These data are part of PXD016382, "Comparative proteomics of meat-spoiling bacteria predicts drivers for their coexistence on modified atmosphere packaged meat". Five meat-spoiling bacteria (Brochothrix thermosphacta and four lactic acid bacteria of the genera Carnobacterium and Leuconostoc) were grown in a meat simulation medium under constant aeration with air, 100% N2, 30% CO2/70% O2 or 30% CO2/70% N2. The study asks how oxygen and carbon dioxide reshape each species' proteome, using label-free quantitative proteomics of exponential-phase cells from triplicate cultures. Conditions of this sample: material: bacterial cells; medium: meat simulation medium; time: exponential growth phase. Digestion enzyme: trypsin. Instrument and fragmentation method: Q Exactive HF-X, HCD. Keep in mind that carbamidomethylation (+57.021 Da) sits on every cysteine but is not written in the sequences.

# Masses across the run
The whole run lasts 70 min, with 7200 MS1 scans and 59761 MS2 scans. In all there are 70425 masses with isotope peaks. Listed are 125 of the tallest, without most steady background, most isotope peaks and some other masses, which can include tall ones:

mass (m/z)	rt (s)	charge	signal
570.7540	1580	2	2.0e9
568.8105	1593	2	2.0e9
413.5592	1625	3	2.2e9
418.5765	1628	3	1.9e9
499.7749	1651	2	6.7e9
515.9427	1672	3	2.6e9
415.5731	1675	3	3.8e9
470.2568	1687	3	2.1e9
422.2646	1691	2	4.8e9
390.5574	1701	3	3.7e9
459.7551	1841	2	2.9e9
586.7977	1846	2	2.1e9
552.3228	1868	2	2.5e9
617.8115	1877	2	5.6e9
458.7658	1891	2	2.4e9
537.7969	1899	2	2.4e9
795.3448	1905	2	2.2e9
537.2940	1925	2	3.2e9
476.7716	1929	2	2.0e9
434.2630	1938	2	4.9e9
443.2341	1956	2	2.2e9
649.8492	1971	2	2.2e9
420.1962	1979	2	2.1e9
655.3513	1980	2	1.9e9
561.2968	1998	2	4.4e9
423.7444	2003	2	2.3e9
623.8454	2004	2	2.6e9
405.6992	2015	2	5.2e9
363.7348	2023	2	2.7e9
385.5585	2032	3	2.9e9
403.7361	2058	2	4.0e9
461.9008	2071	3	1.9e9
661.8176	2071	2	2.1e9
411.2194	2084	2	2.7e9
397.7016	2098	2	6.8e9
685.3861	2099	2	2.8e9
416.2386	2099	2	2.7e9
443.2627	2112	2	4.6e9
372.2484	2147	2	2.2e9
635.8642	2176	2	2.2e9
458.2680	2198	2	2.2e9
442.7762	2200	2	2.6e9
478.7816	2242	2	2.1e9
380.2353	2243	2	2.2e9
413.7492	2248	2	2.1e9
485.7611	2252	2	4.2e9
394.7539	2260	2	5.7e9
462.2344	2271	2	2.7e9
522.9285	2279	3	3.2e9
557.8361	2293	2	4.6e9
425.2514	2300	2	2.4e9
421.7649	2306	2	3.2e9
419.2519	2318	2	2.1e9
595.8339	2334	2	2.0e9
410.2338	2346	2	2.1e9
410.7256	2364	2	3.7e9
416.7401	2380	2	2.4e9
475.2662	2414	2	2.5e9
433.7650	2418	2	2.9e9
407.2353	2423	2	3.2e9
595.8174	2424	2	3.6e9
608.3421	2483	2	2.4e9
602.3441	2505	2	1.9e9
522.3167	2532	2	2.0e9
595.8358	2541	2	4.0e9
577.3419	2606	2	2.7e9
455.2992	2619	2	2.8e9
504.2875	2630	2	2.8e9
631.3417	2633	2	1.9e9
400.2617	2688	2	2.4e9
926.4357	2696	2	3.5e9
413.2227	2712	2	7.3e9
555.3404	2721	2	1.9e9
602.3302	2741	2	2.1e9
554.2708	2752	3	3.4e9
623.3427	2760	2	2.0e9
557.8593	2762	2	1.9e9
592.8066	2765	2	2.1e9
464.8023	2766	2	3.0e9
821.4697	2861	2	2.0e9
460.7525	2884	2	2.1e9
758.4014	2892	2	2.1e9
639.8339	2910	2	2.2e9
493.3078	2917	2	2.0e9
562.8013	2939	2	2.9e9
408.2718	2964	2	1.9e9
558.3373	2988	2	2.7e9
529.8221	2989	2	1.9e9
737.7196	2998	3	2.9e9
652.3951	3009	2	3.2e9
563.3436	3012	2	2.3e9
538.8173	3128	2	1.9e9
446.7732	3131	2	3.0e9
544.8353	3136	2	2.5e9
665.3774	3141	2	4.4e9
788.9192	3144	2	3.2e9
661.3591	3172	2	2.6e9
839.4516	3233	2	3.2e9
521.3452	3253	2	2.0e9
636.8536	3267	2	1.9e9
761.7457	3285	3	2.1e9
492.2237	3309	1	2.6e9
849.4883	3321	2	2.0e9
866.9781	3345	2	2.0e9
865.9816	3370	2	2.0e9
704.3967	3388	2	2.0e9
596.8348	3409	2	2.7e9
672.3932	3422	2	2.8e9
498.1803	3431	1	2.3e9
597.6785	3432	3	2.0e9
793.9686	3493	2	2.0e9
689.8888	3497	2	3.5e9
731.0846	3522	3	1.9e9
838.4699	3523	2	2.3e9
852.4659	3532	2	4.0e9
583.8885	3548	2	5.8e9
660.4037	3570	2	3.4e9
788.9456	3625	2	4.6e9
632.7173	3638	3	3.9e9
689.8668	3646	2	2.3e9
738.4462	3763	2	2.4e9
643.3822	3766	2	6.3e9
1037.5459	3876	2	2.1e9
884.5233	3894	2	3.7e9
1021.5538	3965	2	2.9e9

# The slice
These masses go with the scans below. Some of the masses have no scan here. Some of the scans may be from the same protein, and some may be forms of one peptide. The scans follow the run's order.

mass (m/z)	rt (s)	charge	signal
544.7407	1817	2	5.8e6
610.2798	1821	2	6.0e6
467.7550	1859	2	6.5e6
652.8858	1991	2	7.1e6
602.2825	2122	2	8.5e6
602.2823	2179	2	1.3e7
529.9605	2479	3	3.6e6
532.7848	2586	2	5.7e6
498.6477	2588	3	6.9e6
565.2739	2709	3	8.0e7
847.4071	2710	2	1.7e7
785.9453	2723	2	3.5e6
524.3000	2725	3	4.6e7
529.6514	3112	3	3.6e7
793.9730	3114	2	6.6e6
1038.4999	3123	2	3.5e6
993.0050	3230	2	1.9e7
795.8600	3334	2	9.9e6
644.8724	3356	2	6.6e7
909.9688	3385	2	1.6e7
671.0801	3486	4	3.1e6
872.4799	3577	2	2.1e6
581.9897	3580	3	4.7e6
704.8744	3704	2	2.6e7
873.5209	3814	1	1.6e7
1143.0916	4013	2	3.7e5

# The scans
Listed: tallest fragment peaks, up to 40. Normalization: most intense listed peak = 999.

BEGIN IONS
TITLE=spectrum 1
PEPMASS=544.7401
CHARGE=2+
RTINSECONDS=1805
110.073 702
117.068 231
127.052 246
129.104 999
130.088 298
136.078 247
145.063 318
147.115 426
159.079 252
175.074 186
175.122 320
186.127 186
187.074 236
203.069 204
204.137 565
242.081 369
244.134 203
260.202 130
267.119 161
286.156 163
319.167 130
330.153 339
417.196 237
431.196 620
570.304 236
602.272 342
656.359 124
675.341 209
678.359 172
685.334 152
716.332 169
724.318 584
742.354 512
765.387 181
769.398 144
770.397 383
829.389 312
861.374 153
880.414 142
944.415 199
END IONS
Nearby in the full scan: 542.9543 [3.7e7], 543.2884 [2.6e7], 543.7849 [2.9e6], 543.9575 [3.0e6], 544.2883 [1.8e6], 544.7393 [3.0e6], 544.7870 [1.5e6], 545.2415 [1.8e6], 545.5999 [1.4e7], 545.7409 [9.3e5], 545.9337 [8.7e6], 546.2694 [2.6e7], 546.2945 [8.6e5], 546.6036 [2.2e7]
Candidate: GSDSGDYM(+15.99)LK
Confidence: confident
Competing matches: nothing close
Protein: Putative aldehyde dehydrogenase AldA (BTBSAS_90104, A0A1D2JTI4)
Peak assignments:
117.068 → a2
127.052 → b2-18
129.104 → y1-18
130.088 → y1-17
136.078 → immonium Y
145.063 → b2
147.115 → y1
242.081 → b3-18
260.202 → y2
570.304 → y4
678.359 → y6-64
685.334 → y5
742.354 → y6
765.387 → y7-64
829.389 → y7
880.414 → y8-64
944.415 → y8

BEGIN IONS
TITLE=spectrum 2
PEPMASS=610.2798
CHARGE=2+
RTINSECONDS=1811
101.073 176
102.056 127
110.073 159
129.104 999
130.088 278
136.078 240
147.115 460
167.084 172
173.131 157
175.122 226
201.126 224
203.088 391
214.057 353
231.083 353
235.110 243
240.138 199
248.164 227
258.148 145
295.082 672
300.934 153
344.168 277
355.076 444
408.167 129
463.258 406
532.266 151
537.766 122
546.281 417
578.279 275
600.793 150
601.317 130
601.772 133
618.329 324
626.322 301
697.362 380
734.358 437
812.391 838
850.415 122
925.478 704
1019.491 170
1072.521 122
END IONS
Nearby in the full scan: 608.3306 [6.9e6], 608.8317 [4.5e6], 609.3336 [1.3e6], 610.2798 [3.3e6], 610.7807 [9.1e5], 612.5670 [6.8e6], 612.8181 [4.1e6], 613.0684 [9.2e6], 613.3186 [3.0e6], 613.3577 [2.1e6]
Candidate: M(+15.99)M(+15.99)LDAYSQTK
Confidence: confident
Competing matches: nothing close
Protein: Putative aldehyde dehydrogenase AldA (BTBSAS_90104, A0A1D2JTI4)
Peak assignments:
101.073 → immonium Q
129.104 → y1-18
130.088 → y1-17
136.078 → immonium Y
147.115 → y1
231.083 → b2-64
248.164 → y2
295.082 → b2
344.168 → b3-64
408.167 → b3
463.258 → y4
578.279 → precursor-64^2
601.772 → precursor-17^2
626.322 → y5
697.362 → y6
812.391 → y7
925.478 → y8
1072.521 → y9

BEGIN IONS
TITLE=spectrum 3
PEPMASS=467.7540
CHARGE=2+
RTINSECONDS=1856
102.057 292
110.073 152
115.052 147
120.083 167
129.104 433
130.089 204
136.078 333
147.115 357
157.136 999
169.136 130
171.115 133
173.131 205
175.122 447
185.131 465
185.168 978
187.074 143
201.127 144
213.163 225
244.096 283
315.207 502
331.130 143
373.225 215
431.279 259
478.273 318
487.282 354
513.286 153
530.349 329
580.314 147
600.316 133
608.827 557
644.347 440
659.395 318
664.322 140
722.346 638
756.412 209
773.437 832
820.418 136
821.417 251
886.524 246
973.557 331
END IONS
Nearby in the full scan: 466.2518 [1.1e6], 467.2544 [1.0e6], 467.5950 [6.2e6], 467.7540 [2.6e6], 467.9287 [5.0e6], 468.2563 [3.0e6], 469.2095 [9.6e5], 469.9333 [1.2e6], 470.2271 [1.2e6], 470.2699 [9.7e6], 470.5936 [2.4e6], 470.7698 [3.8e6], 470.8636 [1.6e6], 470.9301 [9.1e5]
Candidate: LVEDYPAK
Confidence: confident
Competing matches: nothing close
Protein: Putative metabolite dehydrogenase, NAD-binding (BTBSAS_180029, A0A2X0RZZ7)
Peak assignments:
102.057 → immonium E
129.104 → y1-18
130.089 → y1-17
136.078 → immonium Y
147.115 → y1
185.168 → a2
201.127 → y2-17
213.163 → b2
315.207 → y3
478.273 → y4
722.346 → y6
821.417 → y7
Likely also present: LAGGESLNEVQKR [z=3] - y1 175.122, b2 185.131, y3 431.279, y4 530.349, y5 659.395, y6 773.437, y7 886.524, y8 973.557

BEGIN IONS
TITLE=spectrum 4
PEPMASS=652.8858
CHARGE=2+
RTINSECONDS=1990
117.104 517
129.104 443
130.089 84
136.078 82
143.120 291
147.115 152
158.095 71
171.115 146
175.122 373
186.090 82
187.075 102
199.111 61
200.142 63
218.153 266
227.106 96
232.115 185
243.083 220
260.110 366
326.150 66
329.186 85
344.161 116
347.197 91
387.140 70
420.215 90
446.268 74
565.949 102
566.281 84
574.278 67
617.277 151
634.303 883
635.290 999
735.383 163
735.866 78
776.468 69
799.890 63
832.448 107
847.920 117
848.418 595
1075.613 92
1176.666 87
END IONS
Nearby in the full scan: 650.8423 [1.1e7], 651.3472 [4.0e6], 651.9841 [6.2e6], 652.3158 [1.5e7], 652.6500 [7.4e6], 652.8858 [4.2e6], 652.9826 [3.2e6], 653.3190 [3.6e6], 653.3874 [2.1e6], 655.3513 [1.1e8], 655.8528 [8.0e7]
Candidate: KTAEVVTIASSAK
Confidence: probable
Competing matches: nothing close
Protein: Phosphoserine aminotransferase (serC, A0A1D2KSX2)
Peak assignments:
130.089 → y1-17
147.115 → y1
218.153 → y2
1075.613 → y11
1176.666 → y12

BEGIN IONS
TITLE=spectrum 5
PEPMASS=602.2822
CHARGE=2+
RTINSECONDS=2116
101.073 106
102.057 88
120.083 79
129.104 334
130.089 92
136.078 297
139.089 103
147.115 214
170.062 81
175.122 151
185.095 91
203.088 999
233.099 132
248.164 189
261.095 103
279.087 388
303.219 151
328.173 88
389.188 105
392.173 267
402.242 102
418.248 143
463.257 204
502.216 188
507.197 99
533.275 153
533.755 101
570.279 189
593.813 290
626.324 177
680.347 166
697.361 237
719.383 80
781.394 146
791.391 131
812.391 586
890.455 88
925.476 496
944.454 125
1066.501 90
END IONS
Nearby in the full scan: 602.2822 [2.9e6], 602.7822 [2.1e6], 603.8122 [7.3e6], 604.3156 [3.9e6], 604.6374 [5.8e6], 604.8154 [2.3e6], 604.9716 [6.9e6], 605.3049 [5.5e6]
Relative to scan 2, this peptide measures about 16.00 Da lighter. Recurring here: that scan's y1, y2, y4, y5, y6, y7 and y8. Shifted by that mass: scan 2's b2 to 279.087, b3 to 392.173.
Candidate: M(+15.99)MLDAYSQTK
Confidence: possible
Competing matches: MM(+15.99)LDAYSQTK (possible)
The doubt is over which residue is modified.
Protein: Putative aldehyde dehydrogenase AldA (BTBSAS_90104, A0A1D2JTI4)
Peak assignments (best match):
101.073 → immonium Q
129.104 → y1-18
130.089 → y1-17
136.078 → immonium Y
147.115 → y1
248.164 → y2
279.087 → b2
328.173 → b3-64
392.173 → b3
463.257 → y4
507.197 → b4
570.279 → precursor-64^2
626.324 → y5
697.361 → y6
812.391 → y7
925.476 → y8

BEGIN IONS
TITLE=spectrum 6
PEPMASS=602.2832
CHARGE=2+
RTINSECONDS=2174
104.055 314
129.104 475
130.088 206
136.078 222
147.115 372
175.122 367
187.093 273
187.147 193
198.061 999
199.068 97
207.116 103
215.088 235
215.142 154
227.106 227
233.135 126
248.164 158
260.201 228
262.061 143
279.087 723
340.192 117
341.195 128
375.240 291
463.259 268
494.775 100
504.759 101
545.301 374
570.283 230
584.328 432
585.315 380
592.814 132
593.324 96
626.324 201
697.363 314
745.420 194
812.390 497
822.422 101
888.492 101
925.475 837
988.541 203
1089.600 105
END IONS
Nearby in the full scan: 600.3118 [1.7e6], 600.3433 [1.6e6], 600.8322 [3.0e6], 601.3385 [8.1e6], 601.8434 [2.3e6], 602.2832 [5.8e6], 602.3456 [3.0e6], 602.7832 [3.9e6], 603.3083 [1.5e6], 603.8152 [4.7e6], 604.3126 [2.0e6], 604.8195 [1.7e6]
Relative to scan 2, this peptide measures about 15.99 Da lighter. Shared peaks include scan 2's y1, y2, y4, y5, y6, y7 and y8. Shifted by that mass: scan 2's b2 to 279.087.
Candidate: MM(+15.99)LDAYSQTK
Confidence: probable
Competing matches: M(+15.99)MLDAYSQTK (unlikely)
The doubt is over which residue is modified.
Protein: Putative aldehyde dehydrogenase AldA (BTBSAS_90104, A0A1D2JTI4)
Peak assignments (best match):
104.055 → immonium M
129.104 → y1-18
130.088 → y1-17
136.078 → immonium Y
147.115 → y1
215.088 → b2-64
248.164 → y2
279.087 → b2
463.259 → y4
570.283 → precursor-64^2
626.324 → y5
697.363 → y6
812.390 → y7
925.475 → y8

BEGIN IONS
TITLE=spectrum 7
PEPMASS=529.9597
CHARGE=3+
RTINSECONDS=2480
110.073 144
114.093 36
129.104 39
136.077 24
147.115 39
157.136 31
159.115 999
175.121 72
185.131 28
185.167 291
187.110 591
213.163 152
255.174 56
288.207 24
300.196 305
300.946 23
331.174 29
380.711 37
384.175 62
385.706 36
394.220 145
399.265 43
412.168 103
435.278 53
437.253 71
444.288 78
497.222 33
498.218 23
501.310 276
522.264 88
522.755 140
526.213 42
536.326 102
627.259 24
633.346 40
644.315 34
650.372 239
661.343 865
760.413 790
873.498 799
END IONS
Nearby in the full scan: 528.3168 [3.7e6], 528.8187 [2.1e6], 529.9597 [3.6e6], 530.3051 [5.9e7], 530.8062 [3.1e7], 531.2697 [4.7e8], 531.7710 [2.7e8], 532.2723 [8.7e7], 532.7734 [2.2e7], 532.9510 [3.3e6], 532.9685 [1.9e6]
Candidate: unknown

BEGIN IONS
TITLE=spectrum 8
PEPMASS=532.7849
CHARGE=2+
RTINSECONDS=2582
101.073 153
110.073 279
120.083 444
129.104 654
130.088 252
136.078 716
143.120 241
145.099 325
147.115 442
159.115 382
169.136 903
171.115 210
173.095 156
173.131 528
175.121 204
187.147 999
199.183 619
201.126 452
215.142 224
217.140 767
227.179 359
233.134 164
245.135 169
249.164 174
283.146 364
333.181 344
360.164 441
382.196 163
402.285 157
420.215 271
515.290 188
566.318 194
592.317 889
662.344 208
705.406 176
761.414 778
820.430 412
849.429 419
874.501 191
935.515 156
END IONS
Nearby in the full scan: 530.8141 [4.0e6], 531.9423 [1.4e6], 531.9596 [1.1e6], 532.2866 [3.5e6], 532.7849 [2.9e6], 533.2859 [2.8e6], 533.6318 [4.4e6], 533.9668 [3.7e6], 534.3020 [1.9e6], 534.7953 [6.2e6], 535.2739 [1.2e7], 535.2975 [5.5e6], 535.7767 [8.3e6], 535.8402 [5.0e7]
Candidate: LMDIPANYK
Confidence: confident
Competing matches: nothing close
Protein: Phosphoserine aminotransferase (serC, A0A1D2KSX2)
Peak assignments:
129.104 → y1-18
130.088 → y1-17
136.078 → immonium Y
147.115 → y1
217.140 → a2
245.135 → b2
283.146 → int. PAN
360.164 → b3
592.317 → y5
705.406 → y6
820.430 → y7

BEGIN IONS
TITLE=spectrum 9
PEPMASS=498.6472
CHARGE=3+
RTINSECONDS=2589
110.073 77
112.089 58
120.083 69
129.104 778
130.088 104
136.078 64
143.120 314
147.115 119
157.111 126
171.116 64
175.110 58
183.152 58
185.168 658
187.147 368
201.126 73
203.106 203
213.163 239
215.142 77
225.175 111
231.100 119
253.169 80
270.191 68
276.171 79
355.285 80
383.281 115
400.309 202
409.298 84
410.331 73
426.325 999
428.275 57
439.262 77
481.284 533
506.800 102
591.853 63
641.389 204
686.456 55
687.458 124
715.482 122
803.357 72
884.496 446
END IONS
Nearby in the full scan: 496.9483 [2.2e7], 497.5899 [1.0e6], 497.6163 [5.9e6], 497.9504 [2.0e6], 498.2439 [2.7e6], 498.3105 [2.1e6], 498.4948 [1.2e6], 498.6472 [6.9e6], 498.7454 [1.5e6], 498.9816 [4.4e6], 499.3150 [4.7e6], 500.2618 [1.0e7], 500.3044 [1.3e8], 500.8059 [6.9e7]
Candidate: VIVGIKPVLENNAK
Confidence: probable
Competing matches: nothing close
Protein: Signal transduction histidine-protein kinase ArlS (BTBSAS_20221, A0A1D2KQU3)
Peak assignments:
129.104 → y1-18
130.088 → y1-17
147.115 → y1
185.168 → a2
201.126 → y2-17
213.163 → b2
439.262 → int. PVLE
506.800 → y9^2
591.853 → y11^2
641.389 → y12^2
884.496 → y8

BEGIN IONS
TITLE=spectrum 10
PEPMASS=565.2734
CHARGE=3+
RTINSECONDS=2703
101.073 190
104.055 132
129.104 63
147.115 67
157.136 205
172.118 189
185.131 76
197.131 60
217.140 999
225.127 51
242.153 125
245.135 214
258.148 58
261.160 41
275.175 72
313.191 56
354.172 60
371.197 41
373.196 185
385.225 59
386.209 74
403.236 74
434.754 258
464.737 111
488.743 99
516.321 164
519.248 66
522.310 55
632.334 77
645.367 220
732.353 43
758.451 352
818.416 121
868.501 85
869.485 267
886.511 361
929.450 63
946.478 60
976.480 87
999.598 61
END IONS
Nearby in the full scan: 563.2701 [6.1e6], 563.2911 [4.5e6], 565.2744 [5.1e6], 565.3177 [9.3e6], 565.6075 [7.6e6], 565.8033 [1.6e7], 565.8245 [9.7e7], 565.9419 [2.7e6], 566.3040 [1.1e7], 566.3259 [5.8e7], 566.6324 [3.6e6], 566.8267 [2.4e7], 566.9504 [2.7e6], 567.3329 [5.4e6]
Candidate: ETSSVDVPFSADHFR
Confidence: possible
Competing matches: nothing close
Protein: Putative aldehyde dehydrogenase AldA (BTBSAS_90104, A0A1D2JTI4), if the peptide is right
Peak assignments:
488.743 → y8^2
732.353 → y6
976.480 → y8

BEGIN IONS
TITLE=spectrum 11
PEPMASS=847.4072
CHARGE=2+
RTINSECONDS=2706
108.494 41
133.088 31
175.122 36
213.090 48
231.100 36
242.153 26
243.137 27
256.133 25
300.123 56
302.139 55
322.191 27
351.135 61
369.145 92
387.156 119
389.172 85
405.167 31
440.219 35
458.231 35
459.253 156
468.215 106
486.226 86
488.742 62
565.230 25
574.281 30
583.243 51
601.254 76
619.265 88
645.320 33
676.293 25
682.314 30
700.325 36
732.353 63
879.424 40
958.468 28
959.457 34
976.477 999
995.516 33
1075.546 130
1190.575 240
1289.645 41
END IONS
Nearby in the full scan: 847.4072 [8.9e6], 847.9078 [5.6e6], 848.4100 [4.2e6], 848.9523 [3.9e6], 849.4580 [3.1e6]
Candidate: ETSSVDVPFSADHFR
Confidence: confident
Competing matches: nothing close
Protein: Putative aldehyde dehydrogenase AldA (BTBSAS_90104, A0A1D2JTI4)
Peak assignments:
175.122 → y1
213.090 → b2-18
231.100 → b2
300.123 → b3-18
302.139 → int. SVD
322.191 → y2
387.156 → b4-18
389.172 → int. SSVD
405.167 → b4
440.219 → y7^2
459.253 → y3
486.226 → b5-18
488.742 → y8^2
574.281 → y4
601.254 → b6-18
619.265 → b6
645.320 → y5
700.325 → b7-18
732.353 → y6
879.424 → y7
958.468 → y8-18
959.457 → y8-17
976.477 → y8
1075.546 → y9
1190.575 → y10
1289.645 → y11

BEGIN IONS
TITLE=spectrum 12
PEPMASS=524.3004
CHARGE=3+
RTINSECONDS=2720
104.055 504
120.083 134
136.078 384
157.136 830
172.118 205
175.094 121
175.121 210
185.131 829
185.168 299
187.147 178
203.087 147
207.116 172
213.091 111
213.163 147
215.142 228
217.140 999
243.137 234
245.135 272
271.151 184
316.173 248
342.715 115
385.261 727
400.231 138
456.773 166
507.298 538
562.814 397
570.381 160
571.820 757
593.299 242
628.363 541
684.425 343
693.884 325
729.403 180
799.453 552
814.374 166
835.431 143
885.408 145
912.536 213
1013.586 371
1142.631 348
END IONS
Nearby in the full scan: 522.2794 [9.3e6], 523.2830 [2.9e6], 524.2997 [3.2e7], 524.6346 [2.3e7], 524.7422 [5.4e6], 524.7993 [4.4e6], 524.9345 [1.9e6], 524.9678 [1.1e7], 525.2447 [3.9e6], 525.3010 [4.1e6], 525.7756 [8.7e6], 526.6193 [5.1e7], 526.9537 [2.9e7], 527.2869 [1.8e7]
Candidate: LAMIETLDNGKPIR
Confidence: confident
Competing matches: nothing close
Protein: Putative aldehyde dehydrogenase AldA (BTBSAS_90104, A0A1D2JTI4)
Peak assignments:
104.055 → immonium M
157.136 → a2
175.094 → int. AM-28
175.121 → y1
185.131 → b2
187.147 → int. TL-28
203.087 → int. AM
215.142 → int. TL
217.140 → int. MI-28
243.137 → int. IE
245.135 → int. MI
316.173 → b3
342.715 → y6^2
385.261 → y3
400.231 → y7^2
456.773 → y8^2
507.298 → y9^2
562.814 → y10-18^2
570.381 → y5
571.820 → y10^2
628.363 → y11^2
684.425 → y6
693.884 → y12^2
729.403 → y13^2
799.453 → y7
912.536 → y8
1013.586 → y9
1142.631 → y10

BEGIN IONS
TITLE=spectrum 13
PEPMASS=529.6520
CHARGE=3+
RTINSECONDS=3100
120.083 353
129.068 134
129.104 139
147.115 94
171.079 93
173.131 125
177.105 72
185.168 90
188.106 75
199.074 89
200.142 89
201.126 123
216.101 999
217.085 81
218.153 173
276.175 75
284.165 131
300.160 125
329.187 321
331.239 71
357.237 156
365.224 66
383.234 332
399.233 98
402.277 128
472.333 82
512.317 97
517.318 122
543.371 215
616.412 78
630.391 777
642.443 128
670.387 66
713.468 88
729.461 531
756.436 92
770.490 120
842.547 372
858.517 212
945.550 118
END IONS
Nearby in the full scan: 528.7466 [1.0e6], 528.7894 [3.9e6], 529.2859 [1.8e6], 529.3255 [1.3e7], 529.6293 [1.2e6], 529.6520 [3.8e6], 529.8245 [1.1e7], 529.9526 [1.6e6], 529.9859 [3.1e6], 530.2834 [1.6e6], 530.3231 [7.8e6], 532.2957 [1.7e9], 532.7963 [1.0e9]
Candidate: VAKEEIFGPVASVIK
Confidence: probable
Competing matches: nothing close
Protein: Putative aldehyde dehydrogenase AldA (BTBSAS_90104, A0A1D2JTI4)
Peak assignments:
120.083 → immonium F
129.104 → y1-18
147.115 → y1
357.237 → y7^2
616.412 → y6
670.387 → b6
713.468 → y7
770.490 → y8
Likely also present: TNLVLDAIAK [z=2] - b2 216.101, y2 218.153, b3 329.187, y3 331.239, y4 402.277, y6 630.391, y7 729.461, y8 842.547

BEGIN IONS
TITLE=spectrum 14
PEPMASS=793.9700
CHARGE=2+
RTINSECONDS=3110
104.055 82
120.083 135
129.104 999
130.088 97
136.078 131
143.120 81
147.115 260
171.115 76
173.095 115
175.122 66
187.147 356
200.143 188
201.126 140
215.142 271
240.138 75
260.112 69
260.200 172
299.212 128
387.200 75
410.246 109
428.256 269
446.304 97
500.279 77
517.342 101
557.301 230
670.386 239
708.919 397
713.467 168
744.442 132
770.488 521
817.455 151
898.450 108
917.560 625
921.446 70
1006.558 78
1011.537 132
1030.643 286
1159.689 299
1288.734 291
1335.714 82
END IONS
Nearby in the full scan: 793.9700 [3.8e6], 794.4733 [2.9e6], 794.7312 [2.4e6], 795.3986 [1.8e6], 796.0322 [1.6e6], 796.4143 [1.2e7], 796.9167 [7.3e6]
Same neutral mass as scan 13, at another charge and at about the same time. Shared peaks include that scan's b6, y1, y7 and y8.
Candidate: VAKEEIFGPVASVIK
Confidence: confident
Competing matches: nothing close
Protein: Putative aldehyde dehydrogenase AldA (BTBSAS_90104, A0A1D2JTI4)
Peak assignments:
120.083 → immonium F
129.104 → y1-18
130.088 → y1-17
143.120 → a2
147.115 → y1
171.115 → b2
200.143 → int. AK
260.200 → y2
299.212 → b3
410.246 → b4-18
428.256 → b4
446.304 → y4
500.279 → int. KEEI
517.342 → y5
557.301 → b5
670.386 → b6
708.919 → y13^2
713.467 → y7
744.442 → y14^2
770.488 → y8
817.455 → b7
917.560 → y9
1030.643 → y10
1159.689 → y11
1288.734 → y12

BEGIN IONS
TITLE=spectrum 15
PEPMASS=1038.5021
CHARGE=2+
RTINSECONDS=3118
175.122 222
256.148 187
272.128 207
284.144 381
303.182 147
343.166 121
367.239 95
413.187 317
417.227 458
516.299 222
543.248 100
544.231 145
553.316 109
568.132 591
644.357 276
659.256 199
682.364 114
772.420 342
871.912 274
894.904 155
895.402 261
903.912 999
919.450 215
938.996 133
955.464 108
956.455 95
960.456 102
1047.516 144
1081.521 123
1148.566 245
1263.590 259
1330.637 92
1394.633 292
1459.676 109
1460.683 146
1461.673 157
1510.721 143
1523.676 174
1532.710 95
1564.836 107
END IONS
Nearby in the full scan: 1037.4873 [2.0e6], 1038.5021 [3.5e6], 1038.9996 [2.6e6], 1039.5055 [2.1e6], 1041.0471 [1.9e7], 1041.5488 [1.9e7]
Candidate: VGLPWEMDTQM(+15.99)GAQVNQR
Confidence: confident
Competing matches: nothing close
Protein: Putative aldehyde dehydrogenase AldA (BTBSAS_90104, A0A1D2JTI4)
Peak assignments:
175.122 → y1
256.148 → int. PW-28
284.144 → int. PW
303.182 → y2
367.239 → b4
413.187 → int. PWE
417.227 → y3
516.299 → y4
544.231 → int. PWEM
553.316 → b5
644.357 → y5
659.256 → int. PWEMD
682.364 → b6
772.420 → y7
871.912 → y15-64^2
894.904 → y15-18^2
895.402 → y15-17^2
903.912 → y15^2
919.450 → y8
960.456 → y16^2
1047.516 → y9
1148.566 → y10
1263.590 → y11
1330.637 → y12-64
1394.633 → y12
1459.676 → y13-64
1460.683 → y13-64 13C
1523.676 → y13

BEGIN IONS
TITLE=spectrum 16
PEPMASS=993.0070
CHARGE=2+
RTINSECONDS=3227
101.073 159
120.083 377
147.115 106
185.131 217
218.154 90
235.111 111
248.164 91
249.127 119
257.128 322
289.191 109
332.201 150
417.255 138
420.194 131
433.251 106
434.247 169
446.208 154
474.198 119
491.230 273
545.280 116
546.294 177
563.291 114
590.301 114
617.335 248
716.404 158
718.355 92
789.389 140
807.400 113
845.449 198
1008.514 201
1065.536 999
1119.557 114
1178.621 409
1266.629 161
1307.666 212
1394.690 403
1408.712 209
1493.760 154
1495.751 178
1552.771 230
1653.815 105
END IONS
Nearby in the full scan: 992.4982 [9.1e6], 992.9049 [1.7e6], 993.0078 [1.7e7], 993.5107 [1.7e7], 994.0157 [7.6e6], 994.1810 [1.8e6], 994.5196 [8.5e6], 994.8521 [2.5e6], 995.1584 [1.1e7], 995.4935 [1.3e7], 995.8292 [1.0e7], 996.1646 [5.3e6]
Candidate: LAFTGSTEIGYEVAEQAAK
Confidence: probable
Competing matches: nothing close
Protein: Putative aldehyde dehydrogenase AldA (BTBSAS_90104, A0A1D2JTI4)
Peak assignments:
101.073 → immonium Q
120.083 → immonium F
147.115 → y1
185.131 → b2
218.154 → y2
249.127 → int. FT
289.191 → y3
332.201 → b3
417.255 → y4
433.251 → b4
546.294 → y5
617.335 → y6
716.404 → y7
789.389 → b8-18
807.400 → b8
845.449 → y8
1008.514 → y9
1065.536 → y10
1178.621 → y11
1307.666 → y12
1408.712 → y13
1495.751 → y14
1552.771 → y15
1653.815 → y16
Likely also present: AGQYAVGAFNTNNLEWTK [z=2] - y2 248.164, b3 257.128, b4 420.194, y3 434.247, b5 491.230, y4 563.291, b6 590.301, y9 1119.557, y10 1266.629, y12 1394.690, y13 1493.760

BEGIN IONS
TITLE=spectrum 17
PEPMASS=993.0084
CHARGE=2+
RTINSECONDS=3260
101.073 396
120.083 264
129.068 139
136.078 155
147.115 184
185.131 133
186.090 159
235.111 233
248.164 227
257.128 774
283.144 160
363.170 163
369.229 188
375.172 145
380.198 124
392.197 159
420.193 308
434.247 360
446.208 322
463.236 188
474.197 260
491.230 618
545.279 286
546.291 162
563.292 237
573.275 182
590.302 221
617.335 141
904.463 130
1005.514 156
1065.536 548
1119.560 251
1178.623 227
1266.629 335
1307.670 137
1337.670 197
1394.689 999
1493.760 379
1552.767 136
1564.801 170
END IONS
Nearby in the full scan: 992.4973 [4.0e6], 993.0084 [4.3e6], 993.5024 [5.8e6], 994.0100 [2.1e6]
The same precursor as scan 16. The peaks in common include scan 16's b2, y1, y5, y6, y10, y11, y12 and y15.
Candidate: LAFTGSTEIGYEVAEQAAK
Confidence: probable
Competing matches: nothing close
Protein: Putative aldehyde dehydrogenase AldA (BTBSAS_90104, A0A1D2JTI4)
Peak assignments:
101.073 → immonium Q
120.083 → immonium F
136.078 → immonium Y
147.115 → y1
185.131 → b2
546.291 → y5
617.335 → y6
1065.536 → y10
1178.623 → y11
1307.670 → y12
1552.767 → y15
Likely also present: AGQYAVGAFNTNNLEWTK [z=2] - b2 129.068, y2 248.164, b3 257.128, b4 420.193, y3 434.247, b5 491.230, y4 563.292, b6 590.302, y7 904.463, y8 1005.514, y9 1119.560, y10 1266.629, y11 1337.670, y12 1394.689, y13 1493.760, y14 1564.801

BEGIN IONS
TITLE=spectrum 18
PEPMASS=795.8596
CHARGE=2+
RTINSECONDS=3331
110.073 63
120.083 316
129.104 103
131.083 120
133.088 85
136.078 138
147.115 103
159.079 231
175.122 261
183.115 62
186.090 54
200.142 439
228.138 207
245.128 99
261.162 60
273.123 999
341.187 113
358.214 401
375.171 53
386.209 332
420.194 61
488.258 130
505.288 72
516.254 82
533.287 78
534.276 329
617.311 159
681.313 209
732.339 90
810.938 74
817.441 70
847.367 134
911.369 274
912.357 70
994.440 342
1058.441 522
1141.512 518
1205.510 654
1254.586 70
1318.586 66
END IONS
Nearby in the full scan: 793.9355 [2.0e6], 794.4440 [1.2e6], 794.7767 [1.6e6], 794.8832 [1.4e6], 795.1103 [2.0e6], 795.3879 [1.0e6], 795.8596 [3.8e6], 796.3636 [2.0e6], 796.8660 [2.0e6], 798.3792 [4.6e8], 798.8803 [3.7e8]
Candidate: SANIFFDDM(+15.99)PFDR
Confidence: confident
Competing matches: nothing close
Protein: Putative aldehyde dehydrogenase AldA (BTBSAS_90104, A0A1D2JTI4)
Peak assignments:
120.083 → immonium F
131.083 → a2
159.079 → b2
175.122 → y1
186.090 → int. AN
200.142 → int. NI-28
228.138 → int. NI
245.128 → a3
261.162 → int. IF
273.123 → b3
358.214 → a4
386.209 → b4
420.194 → y3-17
516.254 → b5-17
534.276 → y4
617.311 → y5-64
681.313 → y5
732.339 → y6-64
847.367 → y7-64
911.369 → y7
994.440 → y8-64
1058.441 → y8
1141.512 → y9-64
1205.510 → y9
1318.586 → y10

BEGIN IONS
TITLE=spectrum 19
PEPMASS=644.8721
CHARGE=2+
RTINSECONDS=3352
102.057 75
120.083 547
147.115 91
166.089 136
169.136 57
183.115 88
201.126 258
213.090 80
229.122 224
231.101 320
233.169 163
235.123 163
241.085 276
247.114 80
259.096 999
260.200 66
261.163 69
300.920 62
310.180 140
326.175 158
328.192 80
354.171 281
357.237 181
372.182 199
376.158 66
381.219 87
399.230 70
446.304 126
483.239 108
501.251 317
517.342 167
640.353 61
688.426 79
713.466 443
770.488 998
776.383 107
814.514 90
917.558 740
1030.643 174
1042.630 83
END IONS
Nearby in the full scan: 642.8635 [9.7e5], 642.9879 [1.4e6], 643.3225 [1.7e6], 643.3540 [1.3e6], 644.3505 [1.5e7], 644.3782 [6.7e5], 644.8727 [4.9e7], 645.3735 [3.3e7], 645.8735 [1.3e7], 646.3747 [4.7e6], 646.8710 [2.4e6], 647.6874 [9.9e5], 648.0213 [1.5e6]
Relative to scan 14, this peptide measures about 298.20 Da lighter. The peaks in common include that scan's y1, y2, y4, y5, y7, y8, y9 and y10. Moved by the same mass: that scan's b6 to 372.182 (b3 here).
Candidate: EEIFGPVASVIK
Confidence: confident
Competing matches: nothing close
Protein: Putative aldehyde dehydrogenase AldA (BTBSAS_90104, A0A1D2JTI4)
Peak assignments:
102.057 → a1
120.083 → immonium F
147.115 → y1
231.101 → a2
233.169 → int. IF-28
241.085 → b2-18
259.096 → b2
260.200 → y2
261.163 → int. IF
354.171 → b3-18
357.237 → y7^2
372.182 → b3
446.304 → y4
517.342 → y5
713.466 → y7
770.488 → y8
917.558 → y9
1030.643 → y10

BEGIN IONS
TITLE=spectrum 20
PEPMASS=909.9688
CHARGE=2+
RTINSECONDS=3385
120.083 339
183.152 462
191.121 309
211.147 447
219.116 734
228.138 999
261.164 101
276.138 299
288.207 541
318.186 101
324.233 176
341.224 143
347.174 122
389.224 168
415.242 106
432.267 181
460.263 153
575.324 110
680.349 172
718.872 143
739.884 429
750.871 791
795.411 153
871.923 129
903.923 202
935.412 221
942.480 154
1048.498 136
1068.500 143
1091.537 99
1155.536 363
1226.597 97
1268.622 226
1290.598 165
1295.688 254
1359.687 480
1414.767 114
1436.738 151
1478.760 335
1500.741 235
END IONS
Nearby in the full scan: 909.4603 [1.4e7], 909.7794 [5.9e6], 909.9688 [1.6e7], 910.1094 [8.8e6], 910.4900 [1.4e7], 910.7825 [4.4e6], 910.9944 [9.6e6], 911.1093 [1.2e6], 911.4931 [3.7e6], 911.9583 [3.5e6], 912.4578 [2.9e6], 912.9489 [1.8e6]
Candidate: AFVPLSNM(+15.99)FGYATDLR isolated at M+1
Confidence: probable
Competing matches: nothing close
Protein: Elongation factor G (fusA, A0A1D2JVD7)
Peak assignments:
120.083 → immonium F
191.121 → a2
219.116 → b2
288.207 → y2
318.186 → b3
415.242 → b4
575.324 → y5
718.872 → y13-64^2
750.871 → y13^2
795.411 → y7
942.480 → y8
1226.597 → y11-64
1290.598 → y11
1436.738 → y13-64
1500.741 → y13
Likely also present: LNIPIISSAM(+15.99)DTVTEAK [z=2] - b2 228.138, b3 341.224, y10 1068.500, y11 1155.536, y12 1268.622, y14 1478.760

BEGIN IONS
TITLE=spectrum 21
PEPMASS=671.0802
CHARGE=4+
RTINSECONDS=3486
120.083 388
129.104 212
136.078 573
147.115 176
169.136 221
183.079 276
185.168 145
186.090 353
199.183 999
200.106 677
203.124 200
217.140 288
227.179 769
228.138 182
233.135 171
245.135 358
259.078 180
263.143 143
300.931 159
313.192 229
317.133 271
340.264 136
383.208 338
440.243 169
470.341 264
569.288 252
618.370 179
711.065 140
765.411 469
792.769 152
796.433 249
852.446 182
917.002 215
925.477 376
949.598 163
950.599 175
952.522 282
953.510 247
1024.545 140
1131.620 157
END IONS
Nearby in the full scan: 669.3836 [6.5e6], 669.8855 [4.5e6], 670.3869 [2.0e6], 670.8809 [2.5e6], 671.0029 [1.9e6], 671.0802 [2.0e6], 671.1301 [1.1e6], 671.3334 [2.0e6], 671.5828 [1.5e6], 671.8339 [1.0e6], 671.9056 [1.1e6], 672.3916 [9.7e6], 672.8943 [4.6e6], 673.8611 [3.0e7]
Candidate: AQLLYDFLDHSDFYTSPVEAGHR
Confidence: probable
Competing matches: nothing close
Protein: Phosphoserine aminotransferase (serC, A0A1D2KSX2)
Peak assignments:
120.083 → immonium F
136.078 → immonium Y
183.079 → b2-17
200.106 → b2
313.192 → b3
383.208 → y7^2
440.243 → y4
569.288 → y5
765.411 → y7
852.446 → y8

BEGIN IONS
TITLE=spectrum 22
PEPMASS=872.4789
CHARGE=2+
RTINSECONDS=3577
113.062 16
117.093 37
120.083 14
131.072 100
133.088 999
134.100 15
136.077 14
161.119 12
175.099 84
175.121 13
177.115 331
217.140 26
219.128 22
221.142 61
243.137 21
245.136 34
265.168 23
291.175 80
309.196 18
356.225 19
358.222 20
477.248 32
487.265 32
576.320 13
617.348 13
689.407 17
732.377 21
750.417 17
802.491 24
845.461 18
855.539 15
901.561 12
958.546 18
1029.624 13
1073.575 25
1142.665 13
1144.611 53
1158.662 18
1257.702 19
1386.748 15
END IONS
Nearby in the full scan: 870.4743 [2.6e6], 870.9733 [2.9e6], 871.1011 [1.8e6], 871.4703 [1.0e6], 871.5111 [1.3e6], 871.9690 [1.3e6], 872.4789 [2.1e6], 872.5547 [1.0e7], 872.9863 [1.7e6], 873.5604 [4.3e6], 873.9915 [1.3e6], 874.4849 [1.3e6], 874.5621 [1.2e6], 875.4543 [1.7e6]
Candidate: MLLEIADLIDANKER
Confidence: probable
Competing matches: nothing close
Protein: Putative aldehyde dehydrogenase AldA (BTBSAS_90104, A0A1D2JTI4)
Peak assignments:
175.121 → y1
217.140 → a2
245.136 → b2
358.222 → b3
487.265 → b4
617.348 → y5
732.377 → y6
750.417 → y13^2
845.461 → y7
958.546 → y8
1073.575 → y9
1144.611 → y10
1257.702 → y11
1386.748 → y12

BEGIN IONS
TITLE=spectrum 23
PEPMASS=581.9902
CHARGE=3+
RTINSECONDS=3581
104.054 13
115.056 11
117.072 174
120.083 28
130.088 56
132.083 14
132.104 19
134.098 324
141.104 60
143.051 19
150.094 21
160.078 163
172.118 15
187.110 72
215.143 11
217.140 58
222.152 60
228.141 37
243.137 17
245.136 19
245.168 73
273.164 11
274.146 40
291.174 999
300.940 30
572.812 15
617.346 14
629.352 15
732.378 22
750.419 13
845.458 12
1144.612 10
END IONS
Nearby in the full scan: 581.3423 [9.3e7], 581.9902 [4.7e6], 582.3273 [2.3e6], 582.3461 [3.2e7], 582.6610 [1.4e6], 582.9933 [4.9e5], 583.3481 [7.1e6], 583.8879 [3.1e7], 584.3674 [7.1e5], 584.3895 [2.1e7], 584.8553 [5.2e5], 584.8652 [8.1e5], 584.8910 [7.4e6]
Same neutral mass as scan 22, at another charge and at about the same time. The peaks in common include scan 22's b2, y5, y6, y7, y10 and y13^2.
Candidate: MLLEIADLIDANKER
Confidence: probable
Competing matches: nothing close
Protein: Putative aldehyde dehydrogenase AldA (BTBSAS_90104, A0A1D2JTI4)
Peak assignments:
104.054 → immonium M
217.140 → a2
245.136 → b2
572.812 → y10^2
617.346 → y5
629.352 → y11^2
732.378 → y6
750.419 → y13^2
845.458 → y7
1144.612 → y10

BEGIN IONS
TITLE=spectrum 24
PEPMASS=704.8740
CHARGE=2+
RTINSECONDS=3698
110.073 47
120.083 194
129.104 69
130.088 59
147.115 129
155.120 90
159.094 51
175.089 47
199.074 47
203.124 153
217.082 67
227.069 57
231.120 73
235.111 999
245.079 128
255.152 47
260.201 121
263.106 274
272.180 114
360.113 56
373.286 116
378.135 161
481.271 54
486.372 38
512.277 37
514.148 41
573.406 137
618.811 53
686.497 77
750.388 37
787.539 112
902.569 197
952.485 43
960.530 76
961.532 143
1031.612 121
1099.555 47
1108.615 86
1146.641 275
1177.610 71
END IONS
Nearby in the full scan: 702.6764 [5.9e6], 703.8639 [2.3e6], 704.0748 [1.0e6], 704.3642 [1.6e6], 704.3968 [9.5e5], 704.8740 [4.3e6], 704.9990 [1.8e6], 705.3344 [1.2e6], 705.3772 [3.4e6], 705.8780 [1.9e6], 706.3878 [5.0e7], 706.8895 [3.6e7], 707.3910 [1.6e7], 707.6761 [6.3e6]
Candidate: DFDEDTLSIILK
Confidence: confident
Competing matches: nothing close
Protein: Putative aldehyde dehydrogenase AldA (BTBSAS_90104, A0A1D2JTI4)
Peak assignments:
120.083 → immonium F
129.104 → y1-18
130.088 → y1-17
147.115 → y1
227.069 → int. DE-18
235.111 → a2
245.079 → int. DE
260.201 → y2
263.106 → b2
373.286 → y3
378.135 → b3
486.372 → y4
573.406 → y5
686.497 → y6
787.539 → y7
902.569 → y8
1031.612 → y9
1146.641 → y10

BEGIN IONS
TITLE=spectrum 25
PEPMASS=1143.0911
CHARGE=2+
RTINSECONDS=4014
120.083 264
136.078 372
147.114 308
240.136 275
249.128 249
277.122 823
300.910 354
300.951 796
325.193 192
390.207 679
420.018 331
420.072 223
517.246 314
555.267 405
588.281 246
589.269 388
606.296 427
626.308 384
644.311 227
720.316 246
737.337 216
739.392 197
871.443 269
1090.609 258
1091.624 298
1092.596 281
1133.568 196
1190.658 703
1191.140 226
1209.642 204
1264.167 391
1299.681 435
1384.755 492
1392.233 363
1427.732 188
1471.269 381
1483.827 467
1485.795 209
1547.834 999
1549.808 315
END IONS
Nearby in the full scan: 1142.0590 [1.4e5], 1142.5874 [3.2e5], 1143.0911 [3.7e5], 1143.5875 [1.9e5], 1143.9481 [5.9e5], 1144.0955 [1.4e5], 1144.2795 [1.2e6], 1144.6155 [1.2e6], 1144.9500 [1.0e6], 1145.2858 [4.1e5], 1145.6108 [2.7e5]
Candidate: ASVYNAMPIEGVEALIAFM(+15.99)NK isolated at M+1
Confidence: probable
Competing matches: nothing close
Protein: Phosphoserine aminotransferase (serC, A0A1D2KSX2)
Peak assignments:
120.083 → immonium F
136.078 → immonium Y
147.114 → y1
240.136 → b3-18
517.246 → b5-18
555.267 → y4
588.281 → b6-18
589.269 → b6-17
606.296 → b6
626.308 → y5
720.316 → b7-17
737.337 → b7
739.392 → y6
1483.827 → y14-64
1547.834 → y14

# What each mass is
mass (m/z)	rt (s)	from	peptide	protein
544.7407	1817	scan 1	GSDSGDYM(+15.99)LK	Putative aldehyde dehydrogenase AldA (A0A1D2JTI4)
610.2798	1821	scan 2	M(+15.99)M(+15.99)LDAYSQTK	Putative aldehyde dehydrogenase AldA (A0A1D2JTI4)
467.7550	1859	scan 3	LVEDYPAK	Putative metabolite dehydrogenase, NAD-binding (A0A2X0RZZ7)
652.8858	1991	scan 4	KTAEVVTIASSAK	serC
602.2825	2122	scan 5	M(+15.99)MLDAYSQTK (site uncertain)	Putative aldehyde dehydrogenase AldA (A0A1D2JTI4)
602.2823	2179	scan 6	MM(+15.99)LDAYSQTK (site uncertain)	Putative aldehyde dehydrogenase AldA (A0A1D2JTI4)
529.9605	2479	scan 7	unlabelled	-
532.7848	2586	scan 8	LMDIPANYK	serC
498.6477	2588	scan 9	VIVGIKPVLENNAK	Signal transduction histidine-protein kinase ArlS (A0A1D2KQU3)
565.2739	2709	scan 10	ETSSVDVPFSADHFR (uncertain)	Putative aldehyde dehydrogenase AldA (A0A1D2JTI4), if the peptide is right
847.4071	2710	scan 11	ETSSVDVPFSADHFR	Putative aldehyde dehydrogenase AldA (A0A1D2JTI4)
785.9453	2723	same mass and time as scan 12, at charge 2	LAMIETLDNGKPIR	Putative aldehyde dehydrogenase AldA (A0A1D2JTI4)
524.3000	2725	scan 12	LAMIETLDNGKPIR	Putative aldehyde dehydrogenase AldA (A0A1D2JTI4)
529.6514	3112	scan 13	VAKEEIFGPVASVIK	Putative aldehyde dehydrogenase AldA (A0A1D2JTI4)
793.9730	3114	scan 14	VAKEEIFGPVASVIK	Putative aldehyde dehydrogenase AldA (A0A1D2JTI4)
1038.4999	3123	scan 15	VGLPWEMDTQM(+15.99)GAQVNQR	Putative aldehyde dehydrogenase AldA (A0A1D2JTI4)
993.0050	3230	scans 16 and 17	LAFTGSTEIGYEVAEQAAK	Putative aldehyde dehydrogenase AldA (A0A1D2JTI4)
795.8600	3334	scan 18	SANIFFDDM(+15.99)PFDR	Putative aldehyde dehydrogenase AldA (A0A1D2JTI4)
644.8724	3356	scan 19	EEIFGPVASVIK	Putative aldehyde dehydrogenase AldA (A0A1D2JTI4)
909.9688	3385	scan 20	AFVPLSNM(+15.99)FGYATDLR isolated at M+1	fusA
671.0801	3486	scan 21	AQLLYDFLDHSDFYTSPVEAGHR	serC
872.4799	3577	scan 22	MLLEIADLIDANKER	Putative aldehyde dehydrogenase AldA (A0A1D2JTI4)
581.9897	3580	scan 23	MLLEIADLIDANKER	Putative aldehyde dehydrogenase AldA (A0A1D2JTI4)
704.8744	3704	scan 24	DFDEDTLSIILK	Putative aldehyde dehydrogenase AldA (A0A1D2JTI4)
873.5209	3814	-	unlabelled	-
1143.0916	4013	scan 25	ASVYNAMPIEGVEALIAFM(+15.99)NK isolated at M+1	serC

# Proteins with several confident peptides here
- Scans 1, 2, 5, 6, 11, 12, 13, 14, 15, 16, 17, 18, 19, 22, 23 and 24: 11 peptides of Putative aldehyde dehydrogenase AldA (BTBSAS_90104, A0A1D2JTI4). These scans cover residues 73-116, 131-142, 210-219, 226-244, 257-269, 315-332, 383-397 and 468-477 of its 491 residues. Scan 10 may belong here too.
- Scans 4, 8, 21 and 25: 4 peptides of Phosphoserine aminotransferase (serC, A0A1D2KSX2). These scans cover residues 61-69, 112-124, 270-292 and 333-353 of its 367 residues.